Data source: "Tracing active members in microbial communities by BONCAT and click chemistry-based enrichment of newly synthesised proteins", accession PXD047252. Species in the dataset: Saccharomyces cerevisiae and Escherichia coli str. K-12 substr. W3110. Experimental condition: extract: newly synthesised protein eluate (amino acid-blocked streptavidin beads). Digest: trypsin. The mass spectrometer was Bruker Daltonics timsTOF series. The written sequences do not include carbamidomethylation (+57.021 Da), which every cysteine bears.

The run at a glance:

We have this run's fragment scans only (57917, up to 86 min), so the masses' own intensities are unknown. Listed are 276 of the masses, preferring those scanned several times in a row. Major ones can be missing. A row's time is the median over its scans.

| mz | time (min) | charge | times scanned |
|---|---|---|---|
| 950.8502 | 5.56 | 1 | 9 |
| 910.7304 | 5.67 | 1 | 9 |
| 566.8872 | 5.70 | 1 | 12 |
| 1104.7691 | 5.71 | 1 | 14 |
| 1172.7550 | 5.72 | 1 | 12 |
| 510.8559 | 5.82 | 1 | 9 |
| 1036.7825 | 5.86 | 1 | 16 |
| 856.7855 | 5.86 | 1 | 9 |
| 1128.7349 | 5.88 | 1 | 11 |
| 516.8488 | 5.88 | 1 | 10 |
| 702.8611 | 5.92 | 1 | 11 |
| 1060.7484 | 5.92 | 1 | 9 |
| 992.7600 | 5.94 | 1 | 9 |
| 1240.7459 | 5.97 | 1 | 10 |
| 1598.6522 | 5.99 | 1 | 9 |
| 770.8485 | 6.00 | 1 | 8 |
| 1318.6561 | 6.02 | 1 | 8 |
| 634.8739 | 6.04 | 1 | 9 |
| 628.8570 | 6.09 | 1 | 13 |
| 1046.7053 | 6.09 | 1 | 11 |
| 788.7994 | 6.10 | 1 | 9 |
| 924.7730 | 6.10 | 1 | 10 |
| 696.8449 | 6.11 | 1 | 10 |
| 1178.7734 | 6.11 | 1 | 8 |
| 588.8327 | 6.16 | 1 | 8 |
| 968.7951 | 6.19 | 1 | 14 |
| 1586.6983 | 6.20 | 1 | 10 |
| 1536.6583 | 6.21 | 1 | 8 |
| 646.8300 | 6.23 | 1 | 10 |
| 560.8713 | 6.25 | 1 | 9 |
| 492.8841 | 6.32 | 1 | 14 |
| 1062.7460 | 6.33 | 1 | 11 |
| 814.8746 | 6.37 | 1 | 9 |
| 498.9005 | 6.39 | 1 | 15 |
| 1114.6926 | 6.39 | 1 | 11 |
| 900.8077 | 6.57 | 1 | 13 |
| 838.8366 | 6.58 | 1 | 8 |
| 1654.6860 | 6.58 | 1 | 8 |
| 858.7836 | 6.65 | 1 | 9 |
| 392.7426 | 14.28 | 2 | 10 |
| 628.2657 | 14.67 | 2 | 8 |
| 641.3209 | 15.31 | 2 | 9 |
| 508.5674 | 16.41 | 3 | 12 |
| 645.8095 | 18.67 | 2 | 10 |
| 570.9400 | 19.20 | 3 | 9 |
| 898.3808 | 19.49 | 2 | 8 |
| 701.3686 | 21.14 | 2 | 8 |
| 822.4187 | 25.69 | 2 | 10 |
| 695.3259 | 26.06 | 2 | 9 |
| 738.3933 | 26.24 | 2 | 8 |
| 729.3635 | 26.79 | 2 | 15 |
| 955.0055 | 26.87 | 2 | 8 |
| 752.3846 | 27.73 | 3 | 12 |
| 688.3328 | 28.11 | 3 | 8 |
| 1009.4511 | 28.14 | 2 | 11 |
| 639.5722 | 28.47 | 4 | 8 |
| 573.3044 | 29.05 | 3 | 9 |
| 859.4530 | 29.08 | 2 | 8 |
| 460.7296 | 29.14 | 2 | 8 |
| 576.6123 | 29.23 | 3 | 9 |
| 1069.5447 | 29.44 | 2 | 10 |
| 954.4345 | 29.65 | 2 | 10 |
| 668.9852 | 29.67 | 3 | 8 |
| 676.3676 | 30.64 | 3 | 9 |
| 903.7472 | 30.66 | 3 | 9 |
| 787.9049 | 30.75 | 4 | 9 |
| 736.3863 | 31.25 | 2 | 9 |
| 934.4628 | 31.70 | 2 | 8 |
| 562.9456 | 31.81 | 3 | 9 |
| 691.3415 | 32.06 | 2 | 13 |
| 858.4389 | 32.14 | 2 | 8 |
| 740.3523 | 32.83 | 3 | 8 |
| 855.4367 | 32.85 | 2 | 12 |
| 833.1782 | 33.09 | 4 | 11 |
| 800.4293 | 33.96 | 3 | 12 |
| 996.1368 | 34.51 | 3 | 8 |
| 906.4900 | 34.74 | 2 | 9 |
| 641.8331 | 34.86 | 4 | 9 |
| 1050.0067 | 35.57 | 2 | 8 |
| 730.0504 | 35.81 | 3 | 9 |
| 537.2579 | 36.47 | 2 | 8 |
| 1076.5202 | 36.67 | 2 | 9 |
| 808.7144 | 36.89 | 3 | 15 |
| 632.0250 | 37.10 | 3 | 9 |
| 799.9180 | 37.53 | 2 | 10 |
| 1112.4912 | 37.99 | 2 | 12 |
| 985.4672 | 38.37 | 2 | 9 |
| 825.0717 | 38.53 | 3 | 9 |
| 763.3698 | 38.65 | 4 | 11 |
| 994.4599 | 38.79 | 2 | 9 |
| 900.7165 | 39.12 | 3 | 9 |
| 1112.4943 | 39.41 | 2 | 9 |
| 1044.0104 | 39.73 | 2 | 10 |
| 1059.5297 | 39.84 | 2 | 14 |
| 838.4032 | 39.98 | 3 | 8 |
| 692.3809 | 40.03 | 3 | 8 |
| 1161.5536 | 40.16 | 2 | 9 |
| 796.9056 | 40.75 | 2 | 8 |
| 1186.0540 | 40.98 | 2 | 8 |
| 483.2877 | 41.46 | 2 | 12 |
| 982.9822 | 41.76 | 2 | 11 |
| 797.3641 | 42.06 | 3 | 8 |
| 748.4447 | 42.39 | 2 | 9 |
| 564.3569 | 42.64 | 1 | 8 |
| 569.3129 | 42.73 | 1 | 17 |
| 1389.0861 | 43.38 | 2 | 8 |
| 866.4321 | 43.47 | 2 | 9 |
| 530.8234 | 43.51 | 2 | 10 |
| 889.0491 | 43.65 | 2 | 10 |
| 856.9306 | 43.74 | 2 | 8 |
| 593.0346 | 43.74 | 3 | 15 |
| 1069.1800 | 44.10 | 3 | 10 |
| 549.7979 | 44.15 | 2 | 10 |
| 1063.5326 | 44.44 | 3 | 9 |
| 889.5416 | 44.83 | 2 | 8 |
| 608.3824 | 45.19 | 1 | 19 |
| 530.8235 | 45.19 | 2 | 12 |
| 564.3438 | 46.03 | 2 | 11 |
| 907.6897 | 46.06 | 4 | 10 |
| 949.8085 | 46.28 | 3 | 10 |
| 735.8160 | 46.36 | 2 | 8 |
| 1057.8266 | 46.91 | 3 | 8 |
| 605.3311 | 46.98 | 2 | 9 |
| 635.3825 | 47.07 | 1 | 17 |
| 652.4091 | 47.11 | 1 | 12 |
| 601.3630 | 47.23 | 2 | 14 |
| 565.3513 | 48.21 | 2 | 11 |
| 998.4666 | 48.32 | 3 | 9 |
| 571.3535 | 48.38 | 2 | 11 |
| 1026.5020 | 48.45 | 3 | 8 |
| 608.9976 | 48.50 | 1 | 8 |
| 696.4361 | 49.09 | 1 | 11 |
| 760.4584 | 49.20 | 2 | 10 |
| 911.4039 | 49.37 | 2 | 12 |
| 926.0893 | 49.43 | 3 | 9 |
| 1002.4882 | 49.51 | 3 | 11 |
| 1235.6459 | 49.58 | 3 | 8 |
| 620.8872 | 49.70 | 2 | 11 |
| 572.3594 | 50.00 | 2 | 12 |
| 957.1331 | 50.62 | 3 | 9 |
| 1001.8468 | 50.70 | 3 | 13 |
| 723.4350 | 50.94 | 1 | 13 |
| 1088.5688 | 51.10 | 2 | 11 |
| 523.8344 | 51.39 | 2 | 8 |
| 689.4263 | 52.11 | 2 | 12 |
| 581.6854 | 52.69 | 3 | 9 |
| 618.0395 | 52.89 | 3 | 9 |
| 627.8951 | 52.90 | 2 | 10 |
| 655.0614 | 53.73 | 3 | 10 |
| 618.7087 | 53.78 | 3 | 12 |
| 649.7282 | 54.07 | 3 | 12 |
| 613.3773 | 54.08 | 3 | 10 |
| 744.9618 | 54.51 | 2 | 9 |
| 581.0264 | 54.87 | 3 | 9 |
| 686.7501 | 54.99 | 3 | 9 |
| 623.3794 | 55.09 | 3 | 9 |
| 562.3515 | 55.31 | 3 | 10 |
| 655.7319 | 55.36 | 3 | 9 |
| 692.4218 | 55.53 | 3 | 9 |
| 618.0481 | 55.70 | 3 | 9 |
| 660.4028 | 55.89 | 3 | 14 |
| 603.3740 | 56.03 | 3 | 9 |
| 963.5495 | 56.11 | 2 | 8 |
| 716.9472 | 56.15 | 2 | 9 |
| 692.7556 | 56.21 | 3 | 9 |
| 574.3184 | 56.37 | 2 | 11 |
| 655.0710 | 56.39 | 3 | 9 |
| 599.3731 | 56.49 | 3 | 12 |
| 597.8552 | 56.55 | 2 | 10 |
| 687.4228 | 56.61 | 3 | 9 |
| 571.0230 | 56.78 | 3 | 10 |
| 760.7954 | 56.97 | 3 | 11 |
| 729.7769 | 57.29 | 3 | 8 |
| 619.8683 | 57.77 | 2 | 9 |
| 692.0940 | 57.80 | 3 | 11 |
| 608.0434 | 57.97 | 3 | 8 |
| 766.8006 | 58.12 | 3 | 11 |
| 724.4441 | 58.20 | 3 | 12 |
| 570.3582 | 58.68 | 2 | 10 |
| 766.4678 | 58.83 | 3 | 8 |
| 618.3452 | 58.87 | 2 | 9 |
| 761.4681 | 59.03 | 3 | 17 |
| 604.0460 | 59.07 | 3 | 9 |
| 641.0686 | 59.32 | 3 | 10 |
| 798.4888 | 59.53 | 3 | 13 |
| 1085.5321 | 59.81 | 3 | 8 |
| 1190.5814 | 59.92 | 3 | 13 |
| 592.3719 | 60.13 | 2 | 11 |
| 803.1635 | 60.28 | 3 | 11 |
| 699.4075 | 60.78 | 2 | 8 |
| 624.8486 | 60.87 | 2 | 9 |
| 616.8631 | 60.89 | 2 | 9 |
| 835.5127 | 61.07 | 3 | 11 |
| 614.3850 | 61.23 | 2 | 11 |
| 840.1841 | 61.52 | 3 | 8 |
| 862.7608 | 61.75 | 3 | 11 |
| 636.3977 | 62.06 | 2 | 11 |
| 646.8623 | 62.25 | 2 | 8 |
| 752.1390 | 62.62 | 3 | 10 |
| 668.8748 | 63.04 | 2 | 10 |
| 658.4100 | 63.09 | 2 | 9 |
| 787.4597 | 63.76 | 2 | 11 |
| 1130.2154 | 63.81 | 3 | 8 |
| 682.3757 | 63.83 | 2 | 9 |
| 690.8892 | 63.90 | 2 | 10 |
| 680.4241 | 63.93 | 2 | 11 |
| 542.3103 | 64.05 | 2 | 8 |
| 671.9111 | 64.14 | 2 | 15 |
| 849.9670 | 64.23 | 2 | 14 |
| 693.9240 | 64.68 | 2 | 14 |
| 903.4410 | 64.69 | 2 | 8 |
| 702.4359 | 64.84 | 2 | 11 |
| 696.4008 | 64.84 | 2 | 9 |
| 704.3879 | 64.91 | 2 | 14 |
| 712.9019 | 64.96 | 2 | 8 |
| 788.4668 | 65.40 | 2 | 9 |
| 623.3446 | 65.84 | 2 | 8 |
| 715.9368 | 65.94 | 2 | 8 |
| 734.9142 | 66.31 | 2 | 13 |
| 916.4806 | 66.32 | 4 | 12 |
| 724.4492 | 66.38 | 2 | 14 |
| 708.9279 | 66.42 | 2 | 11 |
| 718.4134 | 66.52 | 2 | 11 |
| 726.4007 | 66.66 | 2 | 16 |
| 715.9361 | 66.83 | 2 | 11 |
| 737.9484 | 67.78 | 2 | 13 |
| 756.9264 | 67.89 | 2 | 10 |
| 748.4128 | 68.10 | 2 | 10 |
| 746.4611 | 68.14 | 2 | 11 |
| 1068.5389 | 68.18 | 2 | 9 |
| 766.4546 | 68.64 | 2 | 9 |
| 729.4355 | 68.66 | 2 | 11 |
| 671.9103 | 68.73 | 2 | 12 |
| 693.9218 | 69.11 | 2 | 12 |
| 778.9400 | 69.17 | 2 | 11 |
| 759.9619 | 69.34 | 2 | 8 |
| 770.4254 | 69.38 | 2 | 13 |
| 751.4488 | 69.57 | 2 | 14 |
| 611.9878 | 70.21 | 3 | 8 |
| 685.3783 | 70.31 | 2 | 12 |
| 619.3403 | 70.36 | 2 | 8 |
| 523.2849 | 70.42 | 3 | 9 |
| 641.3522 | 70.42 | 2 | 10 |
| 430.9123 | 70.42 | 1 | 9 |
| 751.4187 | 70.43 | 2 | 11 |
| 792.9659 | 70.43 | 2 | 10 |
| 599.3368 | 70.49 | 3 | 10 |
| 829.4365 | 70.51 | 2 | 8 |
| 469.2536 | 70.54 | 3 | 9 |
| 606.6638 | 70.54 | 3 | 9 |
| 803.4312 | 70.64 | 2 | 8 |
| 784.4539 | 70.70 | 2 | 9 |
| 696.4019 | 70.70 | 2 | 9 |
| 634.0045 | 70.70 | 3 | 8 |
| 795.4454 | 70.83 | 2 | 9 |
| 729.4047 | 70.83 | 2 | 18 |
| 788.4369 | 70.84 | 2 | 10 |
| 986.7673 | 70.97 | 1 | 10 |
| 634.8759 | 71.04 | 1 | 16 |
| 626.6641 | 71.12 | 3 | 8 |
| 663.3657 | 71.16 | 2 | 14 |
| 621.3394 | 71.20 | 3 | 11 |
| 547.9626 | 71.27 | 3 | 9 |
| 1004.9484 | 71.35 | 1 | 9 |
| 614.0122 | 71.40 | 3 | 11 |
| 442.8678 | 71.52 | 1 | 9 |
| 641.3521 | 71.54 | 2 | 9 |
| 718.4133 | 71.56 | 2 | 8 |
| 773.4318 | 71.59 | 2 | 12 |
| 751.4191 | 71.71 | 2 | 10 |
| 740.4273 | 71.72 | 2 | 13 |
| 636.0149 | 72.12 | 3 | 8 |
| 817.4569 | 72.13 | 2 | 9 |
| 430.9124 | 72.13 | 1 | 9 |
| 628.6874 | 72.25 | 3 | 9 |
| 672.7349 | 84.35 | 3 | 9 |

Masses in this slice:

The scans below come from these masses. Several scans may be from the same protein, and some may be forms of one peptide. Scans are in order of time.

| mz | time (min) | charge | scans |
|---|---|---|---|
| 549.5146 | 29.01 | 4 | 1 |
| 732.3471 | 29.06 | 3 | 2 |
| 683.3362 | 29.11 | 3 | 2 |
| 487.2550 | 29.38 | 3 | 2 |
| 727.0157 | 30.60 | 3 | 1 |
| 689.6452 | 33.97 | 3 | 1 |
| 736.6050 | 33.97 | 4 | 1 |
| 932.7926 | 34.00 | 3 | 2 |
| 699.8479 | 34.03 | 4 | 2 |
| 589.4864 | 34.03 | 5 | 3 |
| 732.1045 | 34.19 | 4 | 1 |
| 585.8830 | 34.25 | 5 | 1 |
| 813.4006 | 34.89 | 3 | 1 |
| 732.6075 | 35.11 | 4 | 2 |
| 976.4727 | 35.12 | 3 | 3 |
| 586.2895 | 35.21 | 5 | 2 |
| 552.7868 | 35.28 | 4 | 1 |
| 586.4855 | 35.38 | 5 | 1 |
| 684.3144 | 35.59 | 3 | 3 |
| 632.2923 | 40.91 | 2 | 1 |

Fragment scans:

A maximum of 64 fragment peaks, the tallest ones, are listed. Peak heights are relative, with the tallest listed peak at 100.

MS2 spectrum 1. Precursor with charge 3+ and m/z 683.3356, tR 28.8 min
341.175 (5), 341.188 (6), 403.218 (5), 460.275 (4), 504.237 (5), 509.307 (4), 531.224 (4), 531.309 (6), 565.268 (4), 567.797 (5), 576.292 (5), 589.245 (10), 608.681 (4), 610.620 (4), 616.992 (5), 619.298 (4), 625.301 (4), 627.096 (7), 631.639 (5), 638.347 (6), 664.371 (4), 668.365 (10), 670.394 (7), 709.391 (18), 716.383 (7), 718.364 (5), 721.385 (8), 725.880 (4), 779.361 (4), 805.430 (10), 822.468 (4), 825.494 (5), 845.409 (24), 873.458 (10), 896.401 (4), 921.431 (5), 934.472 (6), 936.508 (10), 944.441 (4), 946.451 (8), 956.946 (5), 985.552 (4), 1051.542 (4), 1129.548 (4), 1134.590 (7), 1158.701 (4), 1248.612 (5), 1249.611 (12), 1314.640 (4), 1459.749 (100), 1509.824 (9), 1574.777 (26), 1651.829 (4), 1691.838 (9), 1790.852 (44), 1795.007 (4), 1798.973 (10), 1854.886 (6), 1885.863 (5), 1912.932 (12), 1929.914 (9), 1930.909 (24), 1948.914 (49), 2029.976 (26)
Top hit: VGTTDDPIDSLEHHAEIAK (0.99)
From: Uronate isomerase (uxaC, P0A8G3)
Marked peaks: 403.218 [y(7)^2+]; 460.275 [y(4)]; 531.309 [y(5)]; 567.797 [y(10)^2+]; 589.245 [b(6)]; 668.365 [y(6)]; 805.430 [y(7)]; 845.409 [y(15)^2+]; 896.401 [b(9)-18]; 934.472 [y(8)]; 946.451 [y(17)^2+]; 1134.590 [y(10)]; 1249.611 [y(11)]; 1459.749 [y(13)]; 1574.777 [y(14)]; 1790.852 [y(16)]; 1930.909 [y(18)-18]; 1948.914 [y(18)]

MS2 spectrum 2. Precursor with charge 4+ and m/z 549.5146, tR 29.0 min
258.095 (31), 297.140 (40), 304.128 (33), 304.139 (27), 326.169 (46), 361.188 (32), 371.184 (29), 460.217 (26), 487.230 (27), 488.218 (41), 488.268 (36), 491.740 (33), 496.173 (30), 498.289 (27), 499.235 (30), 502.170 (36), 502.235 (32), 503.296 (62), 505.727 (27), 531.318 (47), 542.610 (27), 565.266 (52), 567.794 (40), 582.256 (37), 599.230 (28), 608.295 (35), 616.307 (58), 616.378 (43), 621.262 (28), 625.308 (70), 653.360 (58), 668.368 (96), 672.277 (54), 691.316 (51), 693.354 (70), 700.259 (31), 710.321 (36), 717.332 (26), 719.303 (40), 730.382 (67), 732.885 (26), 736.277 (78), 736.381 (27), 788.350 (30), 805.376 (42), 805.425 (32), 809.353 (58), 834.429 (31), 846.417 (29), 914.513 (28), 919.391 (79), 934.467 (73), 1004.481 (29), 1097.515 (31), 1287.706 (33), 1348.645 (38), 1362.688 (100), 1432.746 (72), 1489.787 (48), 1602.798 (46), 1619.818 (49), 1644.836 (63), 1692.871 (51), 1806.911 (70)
Against scan 1, the neutral mass is about 147.04 Da heavier. Recurring here: that scan's y(6), y(7), y(8) and y(10)^2+. Shifted by that mass: that scan's b(6) to 736.277 (b(7) here).
Top hit: M[Oxidation]VGTTDDPIDSLEHHAEIAK (0.99)
From: Uronate isomerase (uxaC, P0A8G3)
Marked peaks: 304.128 [b(3)]; 326.169 [internal DPI]; 488.218 [b(5)-18]; 567.794 [y(10)^2+]; 616.307 [y(11)-18^2+]; 625.308 [y(11)^2+]; 668.368 [y(6)]; 672.277 [b(7)-64]; 730.382 [y(13)^2+]; 736.277 [b(7)]; 805.425 [y(7)]; 934.467 [y(8)]; 1362.688 [y(12)]

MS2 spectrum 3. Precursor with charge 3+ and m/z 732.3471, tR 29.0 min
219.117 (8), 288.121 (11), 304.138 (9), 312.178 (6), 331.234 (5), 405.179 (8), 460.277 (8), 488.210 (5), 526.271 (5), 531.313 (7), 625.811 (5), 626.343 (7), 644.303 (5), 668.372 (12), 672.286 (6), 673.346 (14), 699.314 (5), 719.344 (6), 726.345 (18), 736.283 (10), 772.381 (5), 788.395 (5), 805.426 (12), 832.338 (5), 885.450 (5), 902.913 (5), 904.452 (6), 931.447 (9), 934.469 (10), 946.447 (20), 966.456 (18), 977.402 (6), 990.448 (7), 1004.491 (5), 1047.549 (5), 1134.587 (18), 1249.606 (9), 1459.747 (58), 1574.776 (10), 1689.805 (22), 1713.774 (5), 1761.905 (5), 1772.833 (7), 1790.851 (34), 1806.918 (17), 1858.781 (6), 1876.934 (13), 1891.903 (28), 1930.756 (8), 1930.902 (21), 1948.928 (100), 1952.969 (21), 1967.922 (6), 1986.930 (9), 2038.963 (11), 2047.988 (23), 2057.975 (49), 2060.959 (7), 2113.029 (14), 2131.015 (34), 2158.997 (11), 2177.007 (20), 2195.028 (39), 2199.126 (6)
Same neutral mass as scan 2, in a different charge state and at about the same time. Shared peaks include scan 2's b(7), y(6), y(7) and y(8).
Top hit: M[Oxidation]VGTTDDPIDSLEHHAEIAK (0.99)
From: Uronate isomerase (uxaC, P0A8G3)
Marked peaks: 219.117 [a(2)]; 331.234 [y(3)]; 405.179 [b(4)]; 460.277 [y(4)]; 488.210 [b(5)-18]; 531.313 [y(5)]; 668.372 [y(6)]; 672.286 [b(7)-64]; 673.346 [y(12)-17^2+]; 726.345 [precursor-18^3+]; 736.283 [b(7)]; 788.395 [y(7)-17]; 805.426 [y(7)]; 934.469 [y(8)]; 946.447 [y(17)^2+]; 966.456 [y(18)-17^2+]; 1047.549 [y(9)]; 1134.587 [y(10)]; 1249.606 [y(11)]; 1459.747 [y(13)]; 1574.776 [y(14)]; 1689.805 [y(15)]; 1772.833 [y(16)-18]; 1790.851 [y(16)]; 1891.903 [y(17)]; 1930.902 [y(18)-18]; 1948.928 [y(18)]; 2047.988 [y(19)]; 2195.028 [precursor]

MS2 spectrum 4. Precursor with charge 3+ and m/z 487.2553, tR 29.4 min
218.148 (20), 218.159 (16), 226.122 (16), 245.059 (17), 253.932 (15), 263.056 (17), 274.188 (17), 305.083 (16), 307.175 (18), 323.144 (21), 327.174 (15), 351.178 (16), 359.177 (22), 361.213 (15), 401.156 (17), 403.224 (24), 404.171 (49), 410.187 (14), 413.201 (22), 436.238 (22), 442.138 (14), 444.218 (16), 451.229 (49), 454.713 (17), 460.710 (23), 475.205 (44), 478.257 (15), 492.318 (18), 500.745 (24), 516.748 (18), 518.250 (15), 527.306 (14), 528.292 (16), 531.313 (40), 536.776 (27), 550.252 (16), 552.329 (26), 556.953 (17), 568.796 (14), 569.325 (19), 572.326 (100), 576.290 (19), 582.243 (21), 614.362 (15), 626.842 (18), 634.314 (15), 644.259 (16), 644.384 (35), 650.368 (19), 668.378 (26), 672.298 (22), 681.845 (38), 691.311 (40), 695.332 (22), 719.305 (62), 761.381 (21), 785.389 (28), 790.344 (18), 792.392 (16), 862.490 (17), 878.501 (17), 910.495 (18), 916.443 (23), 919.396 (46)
Compared with scan 1, the neutral mass is about 588.24 Da lighter. The peaks in common include that scan's y(5), y(6) and y(7)^2+.
Top hit: PIDSLEHHAEIAK (0.98)
From: Uronate isomerase (uxaC, P0A8G3)
Marked peaks: 218.148 [y(2)]; 403.224 [y(7)^2+]; 413.201 [b(4)]; 500.745 [b(9)^2+]; 531.313 [y(5)]; 650.368 [y(6)-18]; 668.378 [y(6)]; 681.845 [y(12)^2+]; 792.392 [b(7)]

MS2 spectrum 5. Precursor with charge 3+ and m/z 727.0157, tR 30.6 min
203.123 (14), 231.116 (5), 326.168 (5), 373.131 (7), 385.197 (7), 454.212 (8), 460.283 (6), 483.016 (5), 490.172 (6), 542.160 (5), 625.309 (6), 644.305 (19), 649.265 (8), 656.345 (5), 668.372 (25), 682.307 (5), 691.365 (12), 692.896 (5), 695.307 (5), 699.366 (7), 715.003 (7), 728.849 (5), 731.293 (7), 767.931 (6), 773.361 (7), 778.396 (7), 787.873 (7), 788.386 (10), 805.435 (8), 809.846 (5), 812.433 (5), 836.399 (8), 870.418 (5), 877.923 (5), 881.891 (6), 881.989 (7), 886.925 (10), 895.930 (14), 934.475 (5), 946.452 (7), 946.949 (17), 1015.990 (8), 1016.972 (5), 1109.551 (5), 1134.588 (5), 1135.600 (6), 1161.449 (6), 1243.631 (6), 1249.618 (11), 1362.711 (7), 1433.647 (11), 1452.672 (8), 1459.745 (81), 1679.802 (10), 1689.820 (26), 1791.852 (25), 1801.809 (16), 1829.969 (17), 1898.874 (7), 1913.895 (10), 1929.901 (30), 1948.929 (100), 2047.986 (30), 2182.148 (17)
Relative to scan 3, this peptide measures about 15.99 Da lighter. Recurring here: that scan's y(8), y(10), y(11), y(13), y(15), y(17)^2+, y(18) and y(19).
Top hit: MVGTTDDPIDSLEHHAEIAK (0.99)
From: Uronate isomerase (uxaC, P0A8G3)
Marked peaks: 203.123 [a(2)]; 231.116 [b(2)]; 460.283 [y(4)]; 625.309 [y(11)^2+]; 668.372 [y(6)]; 805.435 [y(7)]; 836.399 [y(15)-18^2+]; 886.925 [y(16)-18^2+]; 895.930 [y(16)^2+]; 934.475 [y(8)]; 946.452 [y(17)^2+]; 1015.990 [y(19)-17^2+]; 1016.972 [b(19)^2+]; 1134.588 [y(10)]; 1135.600 [y(10) isotope]; 1249.618 [y(11)]; 1362.711 [y(12)]; 1459.745 [y(13)]; 1689.820 [y(15)]; 1948.929 [y(18)]; 2047.986 [y(19)]

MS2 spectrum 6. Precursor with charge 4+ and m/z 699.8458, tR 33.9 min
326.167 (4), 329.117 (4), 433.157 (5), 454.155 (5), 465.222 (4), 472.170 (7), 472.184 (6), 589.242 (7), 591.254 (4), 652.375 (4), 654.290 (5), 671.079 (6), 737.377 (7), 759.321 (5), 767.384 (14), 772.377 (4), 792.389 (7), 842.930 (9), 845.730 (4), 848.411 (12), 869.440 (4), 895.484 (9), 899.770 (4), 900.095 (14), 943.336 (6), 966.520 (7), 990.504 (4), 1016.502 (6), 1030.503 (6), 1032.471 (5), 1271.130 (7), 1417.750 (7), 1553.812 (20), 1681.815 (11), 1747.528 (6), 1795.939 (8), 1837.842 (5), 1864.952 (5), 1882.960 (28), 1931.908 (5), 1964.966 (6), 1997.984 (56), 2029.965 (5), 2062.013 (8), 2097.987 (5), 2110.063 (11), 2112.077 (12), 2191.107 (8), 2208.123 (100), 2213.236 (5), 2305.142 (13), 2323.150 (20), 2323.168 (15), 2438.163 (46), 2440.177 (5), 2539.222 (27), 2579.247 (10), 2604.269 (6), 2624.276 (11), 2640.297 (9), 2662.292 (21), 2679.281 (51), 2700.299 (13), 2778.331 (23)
Relative to scan 1, the neutral mass is about 748.37 Da heavier. Recurring here: that scan's b(6). Moved by the same mass: scan 1's y(7) to 1553.812 (y(14) here), y(10) to 1882.960 (y(17) here), y(11) to 1997.984 (y(18) here), y(13) to 2208.123 (y(20) here), y(14) to 2323.150 (y(21) here).
Top hit: VGTTDDPIDSLEHHAEIAKDGSFTIK (0.99)
From: Uronate isomerase (uxaC, P0A8G3)
Marked peaks: 326.167 [internal DPI]; 433.157 [internal TTDD]; 589.242 [b(6)]; 652.375 [y(6)]; 767.384 [y(7)]; 895.484 [y(8)]; 899.770 [y(25)^3+]; 966.520 [y(9)]; 990.504 [y(18)-18^2+]; 1553.812 [y(14)]; 1795.939 [y(16)]; 1864.952 [y(17)-18]; 1882.960 [y(17)]; 1997.984 [y(18)]; 2029.965 [b(19)]; 2191.107 [y(20)-17]; 2208.123 [y(20)]; 2305.142 [y(21)-18]; 2323.150 [y(21)]; 2438.163 [y(22)]; 2539.222 [y(23)]; 2640.297 [y(24)]; 2679.281 [y(25)-18]

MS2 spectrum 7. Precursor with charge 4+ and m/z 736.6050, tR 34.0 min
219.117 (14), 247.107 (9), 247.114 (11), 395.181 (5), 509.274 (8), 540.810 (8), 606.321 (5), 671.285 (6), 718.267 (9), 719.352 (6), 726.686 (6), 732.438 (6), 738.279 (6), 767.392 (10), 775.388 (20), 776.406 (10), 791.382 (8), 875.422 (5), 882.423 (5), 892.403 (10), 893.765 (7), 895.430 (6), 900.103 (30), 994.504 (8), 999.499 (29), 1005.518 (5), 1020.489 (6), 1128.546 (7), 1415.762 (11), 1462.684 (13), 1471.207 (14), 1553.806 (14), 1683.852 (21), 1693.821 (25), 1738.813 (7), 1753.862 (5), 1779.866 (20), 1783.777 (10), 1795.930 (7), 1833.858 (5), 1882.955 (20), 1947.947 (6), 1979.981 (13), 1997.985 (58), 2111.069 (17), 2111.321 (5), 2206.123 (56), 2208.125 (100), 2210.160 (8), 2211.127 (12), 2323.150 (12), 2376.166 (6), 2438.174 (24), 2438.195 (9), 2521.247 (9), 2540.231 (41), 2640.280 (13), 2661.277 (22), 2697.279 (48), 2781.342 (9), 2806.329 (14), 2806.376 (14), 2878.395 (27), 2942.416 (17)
Compared with scan 2, the neutral mass is about 748.36 Da heavier. Shifted by that mass, divided by the ion's charge: scan 2's y(7) to 1553.806 (y(14) here), y(11)^2+ to 999.499 (y(18)^2+ here), y(12) to 2111.069 (y(19) here).
Top hit: M[Oxidation]VGTTDDPIDSLEHHAEIAKDGSFTIK (0.90)
From: Uronate isomerase (uxaC, P0A8G3)
Marked peaks: 219.117 [a(2)]; 247.114 [b(2)]; 718.267 [b(7)-18]; 767.392 [y(7)]; 882.423 [b(9)-64]; 999.499 [y(18)^2+]; 1553.806 [y(14)]; 1795.930 [y(16)]; 1882.955 [y(17)]; 1979.981 [y(18)-18]; 1997.985 [y(18)]; 2111.069 [y(19)]; 2208.125 [y(20)]; 2323.150 [y(21)]; 2438.174 [y(22)]; 2640.280 [y(24)]; 2697.279 [y(25)]

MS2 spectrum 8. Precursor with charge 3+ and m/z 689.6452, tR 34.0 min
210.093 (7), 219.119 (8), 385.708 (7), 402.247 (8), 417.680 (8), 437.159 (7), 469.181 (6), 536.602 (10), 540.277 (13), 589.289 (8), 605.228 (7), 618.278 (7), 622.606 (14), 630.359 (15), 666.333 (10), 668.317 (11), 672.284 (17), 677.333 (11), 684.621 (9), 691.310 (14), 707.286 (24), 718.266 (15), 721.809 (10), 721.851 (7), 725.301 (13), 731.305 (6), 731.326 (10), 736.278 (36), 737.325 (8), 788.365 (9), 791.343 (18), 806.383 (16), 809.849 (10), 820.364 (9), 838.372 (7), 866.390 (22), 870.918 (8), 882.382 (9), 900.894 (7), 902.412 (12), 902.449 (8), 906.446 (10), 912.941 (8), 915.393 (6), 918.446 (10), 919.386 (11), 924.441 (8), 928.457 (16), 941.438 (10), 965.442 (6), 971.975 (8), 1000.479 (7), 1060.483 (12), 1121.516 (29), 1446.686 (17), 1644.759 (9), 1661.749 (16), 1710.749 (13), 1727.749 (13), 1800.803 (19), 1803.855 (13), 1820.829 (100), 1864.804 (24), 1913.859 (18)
Against scan 3, this peptide measures about 128.11 Da lighter. Recurring here: scan 3's b(7). Moved by the same mass: scan 3's y(6) to 540.277 (y(5) here), y(7) to 677.333 (y(6) here), y(11) to 1121.516 (y(10) here), y(14) to 1446.686 (y(13) here), y(18) to 1820.829 (y(17) here).
Top hit: M[Oxidation]VGTTDDPIDSLEHHAEIA (0.90)
From: Uronate isomerase (uxaC, P0A8G3)
Marked peaks: 219.119 [a(2)]; 540.277 [y(5)]; 666.333 [y(12)^2+]; 668.317 [precursor-64^3+]; 672.284 [b(7)-64]; 677.333 [y(6)]; 718.266 [b(7)-18]; 736.278 [b(7)]; 788.365 [y(7)-18]; 806.383 [y(7)]; 1121.516 [y(10)]; 1446.686 [y(13)]; 1644.759 [y(15)-18]; 1800.803 [b(17)-64]; 1820.829 [y(17)]; 1864.804 [b(17)]

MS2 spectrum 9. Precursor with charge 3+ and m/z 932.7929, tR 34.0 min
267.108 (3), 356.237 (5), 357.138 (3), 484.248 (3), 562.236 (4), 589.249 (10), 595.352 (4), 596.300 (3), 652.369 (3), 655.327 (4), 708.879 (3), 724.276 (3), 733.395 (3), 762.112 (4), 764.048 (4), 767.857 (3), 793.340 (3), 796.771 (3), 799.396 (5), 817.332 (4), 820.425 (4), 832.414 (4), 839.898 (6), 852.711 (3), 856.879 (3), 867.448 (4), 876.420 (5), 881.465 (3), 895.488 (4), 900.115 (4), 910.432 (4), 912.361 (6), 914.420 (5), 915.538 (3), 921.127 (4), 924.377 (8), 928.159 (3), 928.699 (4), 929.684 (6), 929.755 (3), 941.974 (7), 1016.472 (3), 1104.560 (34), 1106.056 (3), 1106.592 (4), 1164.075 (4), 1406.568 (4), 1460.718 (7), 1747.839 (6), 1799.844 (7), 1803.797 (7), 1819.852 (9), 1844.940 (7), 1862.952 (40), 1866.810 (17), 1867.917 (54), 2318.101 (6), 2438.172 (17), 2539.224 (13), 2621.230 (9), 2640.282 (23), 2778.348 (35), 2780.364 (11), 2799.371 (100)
The same neutral mass as scan 6, at another charge and at about the same time. Shared peaks include that scan's b(6), y(6), y(8), y(22), y(23) and y(24).
Top hit: VGTTDDPIDSLEHHAEIAKDGSFTIK (0.90)
From: Uronate isomerase (uxaC, P0A8G3)
Marked peaks: 589.249 [b(6)]; 595.352 [y(5)]; 652.369 [y(6)]; 655.327 [internal PIDSLE]; 708.879 [y(13)^2+]; 799.396 [b(8)]; 895.488 [y(8)]; 914.420 [b(9)]; 941.974 [y(17)^2+]; 1104.560 [y(20)^2+]; 2438.172 [y(22)]; 2539.224 [y(23)]; 2640.282 [y(24)]

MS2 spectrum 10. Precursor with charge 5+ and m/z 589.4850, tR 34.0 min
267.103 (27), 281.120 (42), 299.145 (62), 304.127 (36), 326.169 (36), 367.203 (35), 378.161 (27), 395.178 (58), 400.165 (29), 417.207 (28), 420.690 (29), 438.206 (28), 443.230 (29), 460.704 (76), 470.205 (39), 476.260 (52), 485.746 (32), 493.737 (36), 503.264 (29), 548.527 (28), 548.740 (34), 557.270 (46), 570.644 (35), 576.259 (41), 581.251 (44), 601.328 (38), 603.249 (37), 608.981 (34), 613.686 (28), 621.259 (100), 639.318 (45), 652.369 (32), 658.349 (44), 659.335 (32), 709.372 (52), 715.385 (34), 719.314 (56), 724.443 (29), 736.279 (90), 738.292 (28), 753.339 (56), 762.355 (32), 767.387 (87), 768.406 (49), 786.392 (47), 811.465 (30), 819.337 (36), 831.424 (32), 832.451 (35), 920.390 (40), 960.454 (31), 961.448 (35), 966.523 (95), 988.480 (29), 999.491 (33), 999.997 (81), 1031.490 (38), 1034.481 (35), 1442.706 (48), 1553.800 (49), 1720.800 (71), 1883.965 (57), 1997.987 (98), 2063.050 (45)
Same neutral mass as scan 7, in a different charge state and at about the same time. Shared peaks include that scan's y(7), y(14), y(18) and y(18)^2+.
Top hit: M[Oxidation]VGTTDDPIDSLEHHAEIAKDGSFTIK (0.90)
From: Uronate isomerase (uxaC, P0A8G3)
Marked peaks: 304.127 [b(3)]; 326.169 [internal DPI]; 603.249 [b(6)-18]; 621.259 [b(6)]; 652.369 [y(6)]; 736.279 [b(7)]; 767.387 [y(7)]; 768.406 [y(14)-18^2+]; 966.523 [y(9)]; 999.491 [y(18)^2+]; 1553.800 [y(14)]; 1997.987 [y(18)]

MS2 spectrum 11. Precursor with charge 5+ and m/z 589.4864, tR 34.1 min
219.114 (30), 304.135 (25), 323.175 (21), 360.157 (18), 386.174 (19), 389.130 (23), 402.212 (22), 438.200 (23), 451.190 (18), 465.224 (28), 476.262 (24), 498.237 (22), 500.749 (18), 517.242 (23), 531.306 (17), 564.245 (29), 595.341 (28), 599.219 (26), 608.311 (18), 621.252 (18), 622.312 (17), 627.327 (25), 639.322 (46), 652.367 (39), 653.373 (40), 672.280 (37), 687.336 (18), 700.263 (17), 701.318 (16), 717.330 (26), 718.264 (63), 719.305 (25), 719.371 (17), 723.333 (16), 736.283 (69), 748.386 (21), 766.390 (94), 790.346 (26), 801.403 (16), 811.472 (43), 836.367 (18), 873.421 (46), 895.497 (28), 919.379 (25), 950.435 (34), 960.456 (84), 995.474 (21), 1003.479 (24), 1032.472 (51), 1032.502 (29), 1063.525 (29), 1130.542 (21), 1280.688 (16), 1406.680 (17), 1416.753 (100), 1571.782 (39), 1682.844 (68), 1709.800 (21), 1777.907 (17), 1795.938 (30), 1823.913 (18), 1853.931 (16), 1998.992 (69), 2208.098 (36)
The same precursor as scan 10 and at about the same time. The peaks in common include that scan's b(3), b(6), b(7) and y(6).
Top hit: M[Oxidation]VGTTDDPIDSLEHHAEIAKDGSFTIK (0.90)
From: Uronate isomerase (uxaC, P0A8G3)
Marked peaks: 219.114 [a(2)]; 304.135 [b(3)]; 531.306 [y(10)-18^2+]; 595.341 [y(5)]; 621.252 [b(6)]; 652.367 [y(6)]; 672.280 [b(7)-64]; 718.264 [b(7)-18]; 736.283 [b(7)]; 895.497 [y(8)]; 1416.753 [y(13)]; 1682.844 [y(15)]; 1777.907 [y(16)-18]; 1795.938 [y(16)]; 2208.098 [y(20)]

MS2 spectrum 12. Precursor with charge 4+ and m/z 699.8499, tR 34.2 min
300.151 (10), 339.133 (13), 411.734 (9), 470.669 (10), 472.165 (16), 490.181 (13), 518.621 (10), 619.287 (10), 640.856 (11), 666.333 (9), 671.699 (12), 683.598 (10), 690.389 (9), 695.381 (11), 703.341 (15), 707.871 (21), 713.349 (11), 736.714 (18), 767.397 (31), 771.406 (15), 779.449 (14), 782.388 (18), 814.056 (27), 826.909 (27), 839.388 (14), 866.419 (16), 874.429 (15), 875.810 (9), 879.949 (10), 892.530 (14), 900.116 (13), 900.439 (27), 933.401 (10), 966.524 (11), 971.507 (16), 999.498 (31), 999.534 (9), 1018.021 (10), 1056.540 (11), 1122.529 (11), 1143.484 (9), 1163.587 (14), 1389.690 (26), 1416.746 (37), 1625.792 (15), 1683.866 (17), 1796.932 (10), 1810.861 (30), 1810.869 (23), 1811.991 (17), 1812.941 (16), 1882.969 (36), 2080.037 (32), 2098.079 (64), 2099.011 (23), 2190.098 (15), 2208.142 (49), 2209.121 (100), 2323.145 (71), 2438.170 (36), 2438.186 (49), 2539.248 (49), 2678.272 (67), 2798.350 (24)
The same precursor as scan 6 and at about the same time. Shared peaks include scan 6's y(7), y(9), y(17), y(20), y(21), y(22) and y(23).
Top hit: VGTTDDPIDSLEHHAEIAKDGSFTIK (0.80)
From: Uronate isomerase (uxaC, P0A8G3), if the peptide is right
Marked peaks: 736.714 [y(20)^3+]; 767.397 [y(7)]; 966.524 [y(9)]; 999.498 [y(18)^2+]; 1416.746 [y(13)]; 1882.969 [y(17)]; 2190.098 [y(20)-18]; 2208.142 [y(20)]; 2323.145 [y(21)]; 2438.186 [y(22)]; 2539.248 [y(23)]

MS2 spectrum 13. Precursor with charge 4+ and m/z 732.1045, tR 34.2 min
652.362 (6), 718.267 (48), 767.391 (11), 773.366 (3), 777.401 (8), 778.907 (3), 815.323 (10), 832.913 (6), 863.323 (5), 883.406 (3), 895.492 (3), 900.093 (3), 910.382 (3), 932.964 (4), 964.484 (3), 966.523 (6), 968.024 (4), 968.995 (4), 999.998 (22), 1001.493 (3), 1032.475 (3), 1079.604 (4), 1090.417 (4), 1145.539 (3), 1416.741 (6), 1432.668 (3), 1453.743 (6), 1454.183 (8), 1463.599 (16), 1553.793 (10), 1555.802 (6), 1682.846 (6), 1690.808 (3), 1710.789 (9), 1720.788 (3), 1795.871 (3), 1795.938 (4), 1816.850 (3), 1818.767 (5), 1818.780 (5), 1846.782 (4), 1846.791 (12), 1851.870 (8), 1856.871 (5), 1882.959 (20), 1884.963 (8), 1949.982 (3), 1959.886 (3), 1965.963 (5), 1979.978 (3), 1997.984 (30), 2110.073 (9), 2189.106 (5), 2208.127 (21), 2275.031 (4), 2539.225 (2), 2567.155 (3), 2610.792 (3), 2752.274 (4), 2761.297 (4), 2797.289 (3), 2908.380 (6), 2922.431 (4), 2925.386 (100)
Top hit: M[Oxidation]VGT[Dehydrated]TDDPIDSLEHHAEIAKDGSFTIK (0.40) or M[Oxidation]VGTT[Dehydrated]DDPIDSLEHHAEIAKDGSFTIK (0.25) or M[Oxidation]VGTTD[Dehydrated]DPIDSLEHHAEIAKDGSFTIK (0.10) or M[Oxidation]VGTTDD[Dehydrated]PIDSLEHHAEIAKDGSFTIK (0.10)
The site of the modification is ambiguous.
From: Uronate isomerase (uxaC, P0A8G3)
Marked peaks for the first candidate: 652.362 [y(6)]; 718.267 [b(7)]; 767.391 [y(7)]; 777.401 [y(14)^2+]; 815.323 [b(8)]; 832.913 [y(15)-18^2+]; 895.492 [y(8)]; 910.382 [b(9)-18]; 966.523 [y(9)]; 1079.604 [y(10)]; 1416.741 [y(13)]; 1553.793 [y(14)]; 1682.846 [y(15)]; 1795.938 [y(16)]; 1818.780 [a(17)]; 1846.791 [b(17)]; 1882.959 [y(17)]; 1959.886 [b(18)]; 1979.978 [y(18)-18]; 1997.984 [y(18)]; 2208.127 [y(20)]; 2539.225 [y(23)]; 2761.297 [b(26)-18]; 2925.386 [precursor]

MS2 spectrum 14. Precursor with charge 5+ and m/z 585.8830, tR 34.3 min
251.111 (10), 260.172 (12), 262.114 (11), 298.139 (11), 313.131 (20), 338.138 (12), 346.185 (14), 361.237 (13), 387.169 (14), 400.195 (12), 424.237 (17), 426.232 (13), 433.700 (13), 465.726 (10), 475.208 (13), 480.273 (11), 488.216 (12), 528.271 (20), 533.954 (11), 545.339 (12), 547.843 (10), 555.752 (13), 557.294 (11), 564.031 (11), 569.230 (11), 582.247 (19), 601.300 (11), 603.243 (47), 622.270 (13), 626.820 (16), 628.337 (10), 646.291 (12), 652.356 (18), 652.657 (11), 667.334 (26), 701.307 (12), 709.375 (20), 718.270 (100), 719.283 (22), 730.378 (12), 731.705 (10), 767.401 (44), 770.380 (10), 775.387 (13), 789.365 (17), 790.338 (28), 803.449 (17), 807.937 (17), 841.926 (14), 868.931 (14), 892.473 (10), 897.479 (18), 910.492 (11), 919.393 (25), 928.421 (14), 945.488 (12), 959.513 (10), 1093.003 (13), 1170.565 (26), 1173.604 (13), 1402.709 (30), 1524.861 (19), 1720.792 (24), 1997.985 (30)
Top hit: M[Oxidation]VGT[Dehydrated]TDDPIDSLEHHAEIAKDGSFTIK (0.15) or M[Oxidation]VGTT[Dehydrated]DDPIDSLEHHAEIAKDGSFTIK (0.10) or M[Oxidation]VGTTD[Dehydrated]DPIDSLEHHAEIAKDGSFTIK (0.05) or M[Oxidation]VGTTDD[Dehydrated]PIDSLEHHAEIAKDGSFTIK (0.05)
The site of the modification is ambiguous.
From: Uronate isomerase (uxaC, P0A8G3), if the peptide is right
Marked peaks for the first candidate: 387.169 [b(4)]; 488.216 [b(5)]; 603.243 [b(6)]; 718.270 [b(7)]; 841.926 [y(15)^2+]; 1997.985 [y(18)]

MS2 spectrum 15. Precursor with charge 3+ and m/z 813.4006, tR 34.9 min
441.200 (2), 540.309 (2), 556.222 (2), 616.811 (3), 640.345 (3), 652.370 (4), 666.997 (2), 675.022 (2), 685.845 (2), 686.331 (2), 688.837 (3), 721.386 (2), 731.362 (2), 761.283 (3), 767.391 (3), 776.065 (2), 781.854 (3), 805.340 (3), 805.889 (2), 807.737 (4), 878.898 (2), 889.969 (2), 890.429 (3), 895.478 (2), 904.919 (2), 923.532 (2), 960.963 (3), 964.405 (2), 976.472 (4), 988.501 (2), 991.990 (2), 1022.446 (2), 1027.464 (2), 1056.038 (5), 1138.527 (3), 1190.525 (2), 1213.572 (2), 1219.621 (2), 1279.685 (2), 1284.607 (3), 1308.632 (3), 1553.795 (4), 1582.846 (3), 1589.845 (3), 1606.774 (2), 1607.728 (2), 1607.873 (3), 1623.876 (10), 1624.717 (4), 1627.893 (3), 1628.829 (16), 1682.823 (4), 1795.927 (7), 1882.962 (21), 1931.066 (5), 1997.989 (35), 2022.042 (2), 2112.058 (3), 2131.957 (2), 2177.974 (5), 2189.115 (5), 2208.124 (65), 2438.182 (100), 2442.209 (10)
Compared with scan 6, the neutral mass is about 358.17 Da lighter. The peaks in common include that scan's y(6), y(7), y(8), y(14), y(16), y(17), y(18) and y(20).
Top hit: DDPIDSLEHHAEIAKDGSFTIK (0.99)
From: Uronate isomerase (uxaC, P0A8G3)
Marked peaks: 441.200 [b(4)]; 540.309 [y(10)^2+]; 556.222 [b(5)]; 640.345 [y(12)^2+]; 652.370 [y(6)]; 767.391 [y(7)]; 895.478 [y(8)]; 1022.446 [b(9)]; 1056.038 [y(19)^2+]; 1279.685 [y(12)]; 1553.795 [y(14)]; 1795.927 [y(16)]; 1882.962 [y(17)]; 1997.989 [y(18)]; 2208.124 [y(20)]; 2438.182 [precursor]

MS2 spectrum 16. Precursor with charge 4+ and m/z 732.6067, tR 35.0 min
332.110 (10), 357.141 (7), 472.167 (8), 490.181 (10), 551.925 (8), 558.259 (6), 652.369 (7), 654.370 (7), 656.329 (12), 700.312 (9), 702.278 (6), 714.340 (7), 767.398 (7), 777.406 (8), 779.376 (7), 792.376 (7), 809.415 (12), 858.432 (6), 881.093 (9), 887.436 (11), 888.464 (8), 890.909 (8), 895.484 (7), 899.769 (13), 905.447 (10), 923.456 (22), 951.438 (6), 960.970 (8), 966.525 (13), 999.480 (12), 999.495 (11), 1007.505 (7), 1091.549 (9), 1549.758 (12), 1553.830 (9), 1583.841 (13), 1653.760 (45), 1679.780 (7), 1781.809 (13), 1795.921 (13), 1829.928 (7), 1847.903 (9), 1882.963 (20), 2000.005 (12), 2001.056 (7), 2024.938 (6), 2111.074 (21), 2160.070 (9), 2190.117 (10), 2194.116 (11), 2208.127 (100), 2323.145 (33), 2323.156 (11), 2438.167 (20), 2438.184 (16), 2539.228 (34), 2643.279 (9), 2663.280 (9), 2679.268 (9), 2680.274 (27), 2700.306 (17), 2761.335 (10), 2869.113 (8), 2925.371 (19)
Relative to scan 10, this peptide measures about 15.99 Da lighter. Recurring here: that scan's y(6), y(7), y(9) and y(18)^2+.
Top hit: MVGTTDDPIDSLEHHAEIAKDGSFTIK (0.99)
From: Uronate isomerase (uxaC, P0A8G3)
Marked peaks: 332.110 [internal TDD]; 652.369 [y(6)]; 702.278 [b(7)-18]; 767.398 [y(7)]; 777.406 [y(14)^2+]; 895.484 [y(8)]; 899.769 [y(25)^3+]; 966.525 [y(9)]; 999.495 [y(18)^2+]; 1795.921 [y(16)]; 1882.963 [y(17)]; 2111.074 [y(19)]; 2190.117 [y(20)-18]; 2208.127 [y(20)]; 2323.156 [y(21)]; 2438.184 [y(22)]; 2539.228 [y(23)]; 2679.268 [y(25)-18]; 2680.274 [y(25)-17]

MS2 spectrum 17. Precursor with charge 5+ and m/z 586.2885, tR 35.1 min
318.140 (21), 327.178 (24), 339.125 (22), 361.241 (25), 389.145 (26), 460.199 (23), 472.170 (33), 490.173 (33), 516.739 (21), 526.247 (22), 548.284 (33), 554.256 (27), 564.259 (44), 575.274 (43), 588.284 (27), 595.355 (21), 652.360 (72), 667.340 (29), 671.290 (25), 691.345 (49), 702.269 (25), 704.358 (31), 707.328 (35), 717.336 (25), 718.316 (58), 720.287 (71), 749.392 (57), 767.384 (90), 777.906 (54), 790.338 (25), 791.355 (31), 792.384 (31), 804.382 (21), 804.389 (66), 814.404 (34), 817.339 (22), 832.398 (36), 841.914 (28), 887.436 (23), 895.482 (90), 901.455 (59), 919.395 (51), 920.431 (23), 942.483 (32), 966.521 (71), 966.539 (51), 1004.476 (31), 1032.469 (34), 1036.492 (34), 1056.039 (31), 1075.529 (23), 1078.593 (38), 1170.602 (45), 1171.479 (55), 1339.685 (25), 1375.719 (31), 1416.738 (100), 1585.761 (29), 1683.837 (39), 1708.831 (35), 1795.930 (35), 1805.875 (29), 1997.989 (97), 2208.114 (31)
Same neutral mass as scan 16, at another charge and at about the same time. Recurring here: scan 16's y(6), y(7), y(8), y(9), y(16) and y(20).
Top hit: MVGTTDDPIDSLEHHAEIAKDGSFTIK (0.90)
From: Uronate isomerase (uxaC, P0A8G3)
Marked peaks: 361.241 [y(3)]; 595.355 [y(5)]; 652.360 [y(6)]; 702.269 [b(7)-18]; 704.358 [y(19)^3+]; 720.287 [b(7)]; 749.392 [y(7)-18]; 767.384 [y(7)]; 817.339 [b(8)]; 841.914 [y(15)^2+]; 895.482 [y(8)]; 966.521 [y(9)]; 1056.039 [y(19)^2+]; 1416.738 [y(13)]; 1795.930 [y(16)]; 1997.989 [y(18)]; 2208.114 [y(20)]

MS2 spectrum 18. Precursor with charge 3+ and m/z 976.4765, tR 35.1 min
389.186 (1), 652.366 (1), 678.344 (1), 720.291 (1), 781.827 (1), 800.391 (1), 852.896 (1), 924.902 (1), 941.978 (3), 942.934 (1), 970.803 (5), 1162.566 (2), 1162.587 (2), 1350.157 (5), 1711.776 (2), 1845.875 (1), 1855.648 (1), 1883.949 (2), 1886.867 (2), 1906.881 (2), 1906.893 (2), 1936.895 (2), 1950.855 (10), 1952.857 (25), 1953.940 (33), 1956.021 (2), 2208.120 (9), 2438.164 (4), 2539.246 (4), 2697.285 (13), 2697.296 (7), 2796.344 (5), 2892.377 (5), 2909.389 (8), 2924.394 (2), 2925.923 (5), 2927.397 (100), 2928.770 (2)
Same neutral mass as scan 17, in a different charge state and at about the same time. Shared peaks include scan 17's b(7), y(6) and y(20).
Top hit: MVGTTDDPIDSLEHHAEIAKDGSFTIK (0.90)
From: Uronate isomerase (uxaC, P0A8G3)
Marked peaks: 389.186 [b(4)]; 652.366 [y(6)]; 720.291 [b(7)]; 924.902 [b(17)^2+]; 941.978 [y(17)^2+]; 970.803 [precursor-17^3+]; 2208.120 [y(20)]; 2438.164 [y(22)]; 2539.246 [y(23)]; 2697.296 [y(25)]; 2796.344 [y(26)]; 2927.397 [precursor]

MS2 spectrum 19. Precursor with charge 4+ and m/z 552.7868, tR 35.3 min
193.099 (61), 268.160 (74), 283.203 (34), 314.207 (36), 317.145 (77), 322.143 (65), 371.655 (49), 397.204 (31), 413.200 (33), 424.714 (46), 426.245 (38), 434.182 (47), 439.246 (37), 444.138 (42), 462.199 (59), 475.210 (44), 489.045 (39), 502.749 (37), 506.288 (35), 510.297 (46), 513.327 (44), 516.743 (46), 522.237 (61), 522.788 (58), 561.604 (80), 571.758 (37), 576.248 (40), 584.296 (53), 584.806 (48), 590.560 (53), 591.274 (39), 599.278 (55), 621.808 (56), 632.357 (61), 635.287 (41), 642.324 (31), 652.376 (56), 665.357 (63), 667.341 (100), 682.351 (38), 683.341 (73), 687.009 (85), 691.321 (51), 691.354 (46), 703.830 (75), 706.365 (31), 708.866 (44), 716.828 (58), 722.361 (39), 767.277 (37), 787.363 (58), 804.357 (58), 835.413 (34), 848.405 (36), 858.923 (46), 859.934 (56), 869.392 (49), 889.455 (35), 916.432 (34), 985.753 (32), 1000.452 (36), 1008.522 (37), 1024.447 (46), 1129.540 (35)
Top hit: PIDSLEHHAEIAKDGSFTIK (0.35)
From: Uronate isomerase (uxaC, P0A8G3), if the peptide is right
Marked peaks: 413.200 [b(4)]; 439.246 [y(8)-18^2+]; 621.808 [b(11)^2+]; 652.376 [y(6)]; 708.866 [y(13)^2+]; 889.455 [y(16)-18^2+]; 1129.540 [b(10)]

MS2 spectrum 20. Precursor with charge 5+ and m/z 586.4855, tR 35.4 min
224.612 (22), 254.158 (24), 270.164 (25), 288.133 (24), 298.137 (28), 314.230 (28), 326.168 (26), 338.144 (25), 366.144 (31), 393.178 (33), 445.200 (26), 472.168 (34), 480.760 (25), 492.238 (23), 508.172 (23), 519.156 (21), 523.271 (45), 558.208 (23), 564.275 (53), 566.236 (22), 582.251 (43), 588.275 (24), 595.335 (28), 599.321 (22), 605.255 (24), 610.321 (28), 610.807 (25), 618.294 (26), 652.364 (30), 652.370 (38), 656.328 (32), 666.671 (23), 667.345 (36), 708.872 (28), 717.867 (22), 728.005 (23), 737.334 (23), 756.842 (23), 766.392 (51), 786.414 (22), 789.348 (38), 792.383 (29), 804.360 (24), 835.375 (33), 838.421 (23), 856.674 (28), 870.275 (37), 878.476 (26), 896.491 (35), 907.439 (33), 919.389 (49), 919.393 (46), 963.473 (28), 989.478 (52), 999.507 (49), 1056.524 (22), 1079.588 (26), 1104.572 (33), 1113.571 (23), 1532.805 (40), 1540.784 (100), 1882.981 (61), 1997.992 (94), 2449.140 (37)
Top hit: MVGTTDDPIDSLEHHAEIAKDGSFTIK picked at isotope +1 (0.90)
From: Uronate isomerase (uxaC, P0A8G3)
Marked peaks: 288.133 [b(3)]; 326.168 [internal DPI]; 338.144 [internal HAE]; 393.178 [internal GSFT]; 595.335 [y(5)]; 599.321 [y(16)^3+]; 605.255 [b(6)]; 652.364 [y(6)]; 666.671 [y(18)^3+]; 708.872 [y(13)^2+]; 878.476 [y(8)-17]; 999.507 [y(18)^2+]; 1104.572 [y(20)^2+]; 1882.981 [y(17)]; 1997.992 [y(18)]

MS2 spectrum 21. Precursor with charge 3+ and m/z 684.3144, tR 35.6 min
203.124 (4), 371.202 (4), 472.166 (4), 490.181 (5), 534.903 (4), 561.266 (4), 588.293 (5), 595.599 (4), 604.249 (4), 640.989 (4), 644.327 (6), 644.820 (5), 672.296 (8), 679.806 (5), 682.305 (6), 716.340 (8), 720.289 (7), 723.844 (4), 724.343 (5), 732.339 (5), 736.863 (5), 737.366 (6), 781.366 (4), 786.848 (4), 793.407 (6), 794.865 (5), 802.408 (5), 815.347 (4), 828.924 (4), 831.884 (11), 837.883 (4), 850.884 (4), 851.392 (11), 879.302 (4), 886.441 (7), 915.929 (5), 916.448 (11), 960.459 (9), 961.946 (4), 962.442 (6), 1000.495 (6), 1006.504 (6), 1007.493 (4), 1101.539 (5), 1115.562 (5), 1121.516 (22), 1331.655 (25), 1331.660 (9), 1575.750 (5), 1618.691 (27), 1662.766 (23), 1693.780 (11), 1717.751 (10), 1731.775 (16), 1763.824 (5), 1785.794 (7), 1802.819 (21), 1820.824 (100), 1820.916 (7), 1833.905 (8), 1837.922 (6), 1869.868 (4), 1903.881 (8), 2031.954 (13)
Against scan 8, the neutral mass is about 15.99 Da lighter. Recurring here: scan 8's y(10) and y(17). Shifted by that mass: that scan's b(7) to 720.289.
Top hit: MVGTTDDPIDSLEHHAEIA (0.99)
From: Uronate isomerase (uxaC, P0A8G3)
Marked peaks: 203.124 [a(2)]; 561.266 [y(10)^2+]; 720.289 [b(7)]; 723.844 [y(13)^2+]; 724.343 [y(13)^2+ isotope]; 781.366 [y(14)^2+]; 831.884 [y(15)^2+]; 851.392 [b(16)-18^2+]; 960.459 [y(18)^2+]; 1006.504 [y(9)]; 1121.516 [y(10)]; 1331.660 [y(12)]; 1662.766 [y(15)]; 1763.824 [y(16)]; 1802.819 [y(17)-18]; 1820.824 [y(17)]

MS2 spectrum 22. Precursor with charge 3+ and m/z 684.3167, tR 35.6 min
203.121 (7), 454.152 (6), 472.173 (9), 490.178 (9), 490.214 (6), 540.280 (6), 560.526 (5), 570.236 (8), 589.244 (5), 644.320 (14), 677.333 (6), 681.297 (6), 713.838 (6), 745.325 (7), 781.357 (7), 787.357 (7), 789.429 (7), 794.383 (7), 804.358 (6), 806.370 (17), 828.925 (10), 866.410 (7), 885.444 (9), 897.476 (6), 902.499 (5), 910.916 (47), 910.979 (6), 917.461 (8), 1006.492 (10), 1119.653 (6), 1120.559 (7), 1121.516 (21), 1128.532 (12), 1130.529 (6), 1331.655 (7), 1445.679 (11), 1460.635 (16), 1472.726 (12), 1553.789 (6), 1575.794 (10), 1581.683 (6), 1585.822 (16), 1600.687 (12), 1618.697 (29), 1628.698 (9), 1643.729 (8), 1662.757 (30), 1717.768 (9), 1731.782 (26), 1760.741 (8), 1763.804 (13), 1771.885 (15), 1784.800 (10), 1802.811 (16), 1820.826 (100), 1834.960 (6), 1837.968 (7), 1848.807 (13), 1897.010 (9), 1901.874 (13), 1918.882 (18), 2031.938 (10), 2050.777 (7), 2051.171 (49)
Same precursor as scan 21 and at about the same time. Shared peaks include scan 21's y(9), y(10), y(12), y(14)^2+, y(15), y(16) and y(17).
Top hit: MVGTTDDPIDSLEHHAEIA (0.99)
From: Uronate isomerase (uxaC, P0A8G3)
Marked peaks: 203.121 [a(2)]; 540.280 [y(5)]; 677.333 [y(6)]; 781.357 [y(14)^2+]; 806.370 [y(7)]; 910.916 [y(17)^2+]; 1006.492 [y(9)]; 1121.516 [y(10)]; 1331.655 [y(12)]; 1662.757 [y(15)]; 1763.804 [y(16)]; 1802.811 [y(17)-18]; 1820.826 [y(17)]; 1848.807 [b(17)]; 1901.874 [y(18)-18]

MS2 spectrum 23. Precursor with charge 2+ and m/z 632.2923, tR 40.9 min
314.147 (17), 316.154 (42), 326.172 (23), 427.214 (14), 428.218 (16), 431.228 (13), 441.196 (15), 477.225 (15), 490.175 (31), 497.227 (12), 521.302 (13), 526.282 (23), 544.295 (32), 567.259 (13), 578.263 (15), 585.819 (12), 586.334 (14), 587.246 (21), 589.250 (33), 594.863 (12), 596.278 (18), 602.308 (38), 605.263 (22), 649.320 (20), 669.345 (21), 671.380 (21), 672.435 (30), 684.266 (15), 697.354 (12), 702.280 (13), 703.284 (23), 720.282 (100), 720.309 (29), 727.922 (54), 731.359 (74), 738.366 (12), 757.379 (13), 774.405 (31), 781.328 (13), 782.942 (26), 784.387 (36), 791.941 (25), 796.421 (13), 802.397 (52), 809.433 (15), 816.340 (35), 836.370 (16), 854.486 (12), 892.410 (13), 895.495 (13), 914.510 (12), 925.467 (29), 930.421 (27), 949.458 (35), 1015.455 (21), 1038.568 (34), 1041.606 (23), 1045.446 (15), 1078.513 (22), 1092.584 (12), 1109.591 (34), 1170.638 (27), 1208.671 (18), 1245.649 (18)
Top hit: MVGTTDDPIDSL (0.75)
From: Uronate isomerase (uxaC, P0A8G3), if the peptide is right
Marked peaks: 326.172 [internal DPI]; 441.196 [internal DDPI]; 526.282 [y(5)-18]; 544.295 [y(5)]; 587.246 [b(6)-18]; 605.263 [b(6)]; 702.280 [b(7)-18]; 720.282 [b(7)]; 930.421 [b(9)]; 1015.455 [y(10)-18]; 1045.446 [b(10)]

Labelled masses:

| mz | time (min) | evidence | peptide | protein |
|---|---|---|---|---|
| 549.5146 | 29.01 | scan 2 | M[Oxidation]VGTTDDPIDSLEHHAEIAK | uxaC |
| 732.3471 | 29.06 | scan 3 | M[Oxidation]VGTTDDPIDSLEHHAEIAK | uxaC |
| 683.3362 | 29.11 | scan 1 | VGTTDDPIDSLEHHAEIAK | uxaC |
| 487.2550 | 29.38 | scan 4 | PIDSLEHHAEIAK | uxaC |
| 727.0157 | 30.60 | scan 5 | MVGTTDDPIDSLEHHAEIAK | uxaC |
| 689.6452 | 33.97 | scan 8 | M[Oxidation]VGTTDDPIDSLEHHAEIA | uxaC |
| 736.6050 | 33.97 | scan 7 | M[Oxidation]VGTTDDPIDSLEHHAEIAKDGSFTIK | uxaC |
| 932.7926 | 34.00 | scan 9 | VGTTDDPIDSLEHHAEIAKDGSFTIK | uxaC |
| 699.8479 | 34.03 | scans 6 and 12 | VGTTDDPIDSLEHHAEIAKDGSFTIK | uxaC |
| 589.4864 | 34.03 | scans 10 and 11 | M[Oxidation]VGTTDDPIDSLEHHAEIAKDGSFTIK | uxaC |
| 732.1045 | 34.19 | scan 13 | M[Oxidation]VGT[Dehydrated]TDDPIDSLEHHAEIAKDGSFTIK (site uncertain) | uxaC |
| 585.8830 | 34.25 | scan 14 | M[Oxidation]VGT[Dehydrated]TDDPIDSLEHHAEIAKDGSFTIK (only a guess) | uxaC, if the peptide is right |
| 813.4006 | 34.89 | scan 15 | DDPIDSLEHHAEIAKDGSFTIK | uxaC |
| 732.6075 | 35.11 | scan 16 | MVGTTDDPIDSLEHHAEIAKDGSFTIK | uxaC |
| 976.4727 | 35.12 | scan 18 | MVGTTDDPIDSLEHHAEIAKDGSFTIK | uxaC |
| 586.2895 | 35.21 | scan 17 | MVGTTDDPIDSLEHHAEIAKDGSFTIK | uxaC |
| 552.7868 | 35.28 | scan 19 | PIDSLEHHAEIAKDGSFTIK (only a guess) | uxaC, if the peptide is right |
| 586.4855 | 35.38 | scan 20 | MVGTTDDPIDSLEHHAEIAKDGSFTIK picked at isotope +1 | uxaC |
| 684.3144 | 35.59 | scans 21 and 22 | MVGTTDDPIDSLEHHAEIA | uxaC |
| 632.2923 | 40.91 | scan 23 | MVGTTDDPIDSL (uncertain) | uxaC, if the peptide is right |

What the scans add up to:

- Scans 1, 2, 3, 4, 5, 6, 7, 8, 9, 10, 11, 13, 15, 16, 17, 18, 20, 21 and 22: 7 peptides of Uronate isomerase (uxaC, P0A8G3). These scans cover residues 153-179 of its 470 residues. Scans 12, 14, 19 and 23 may belong here too.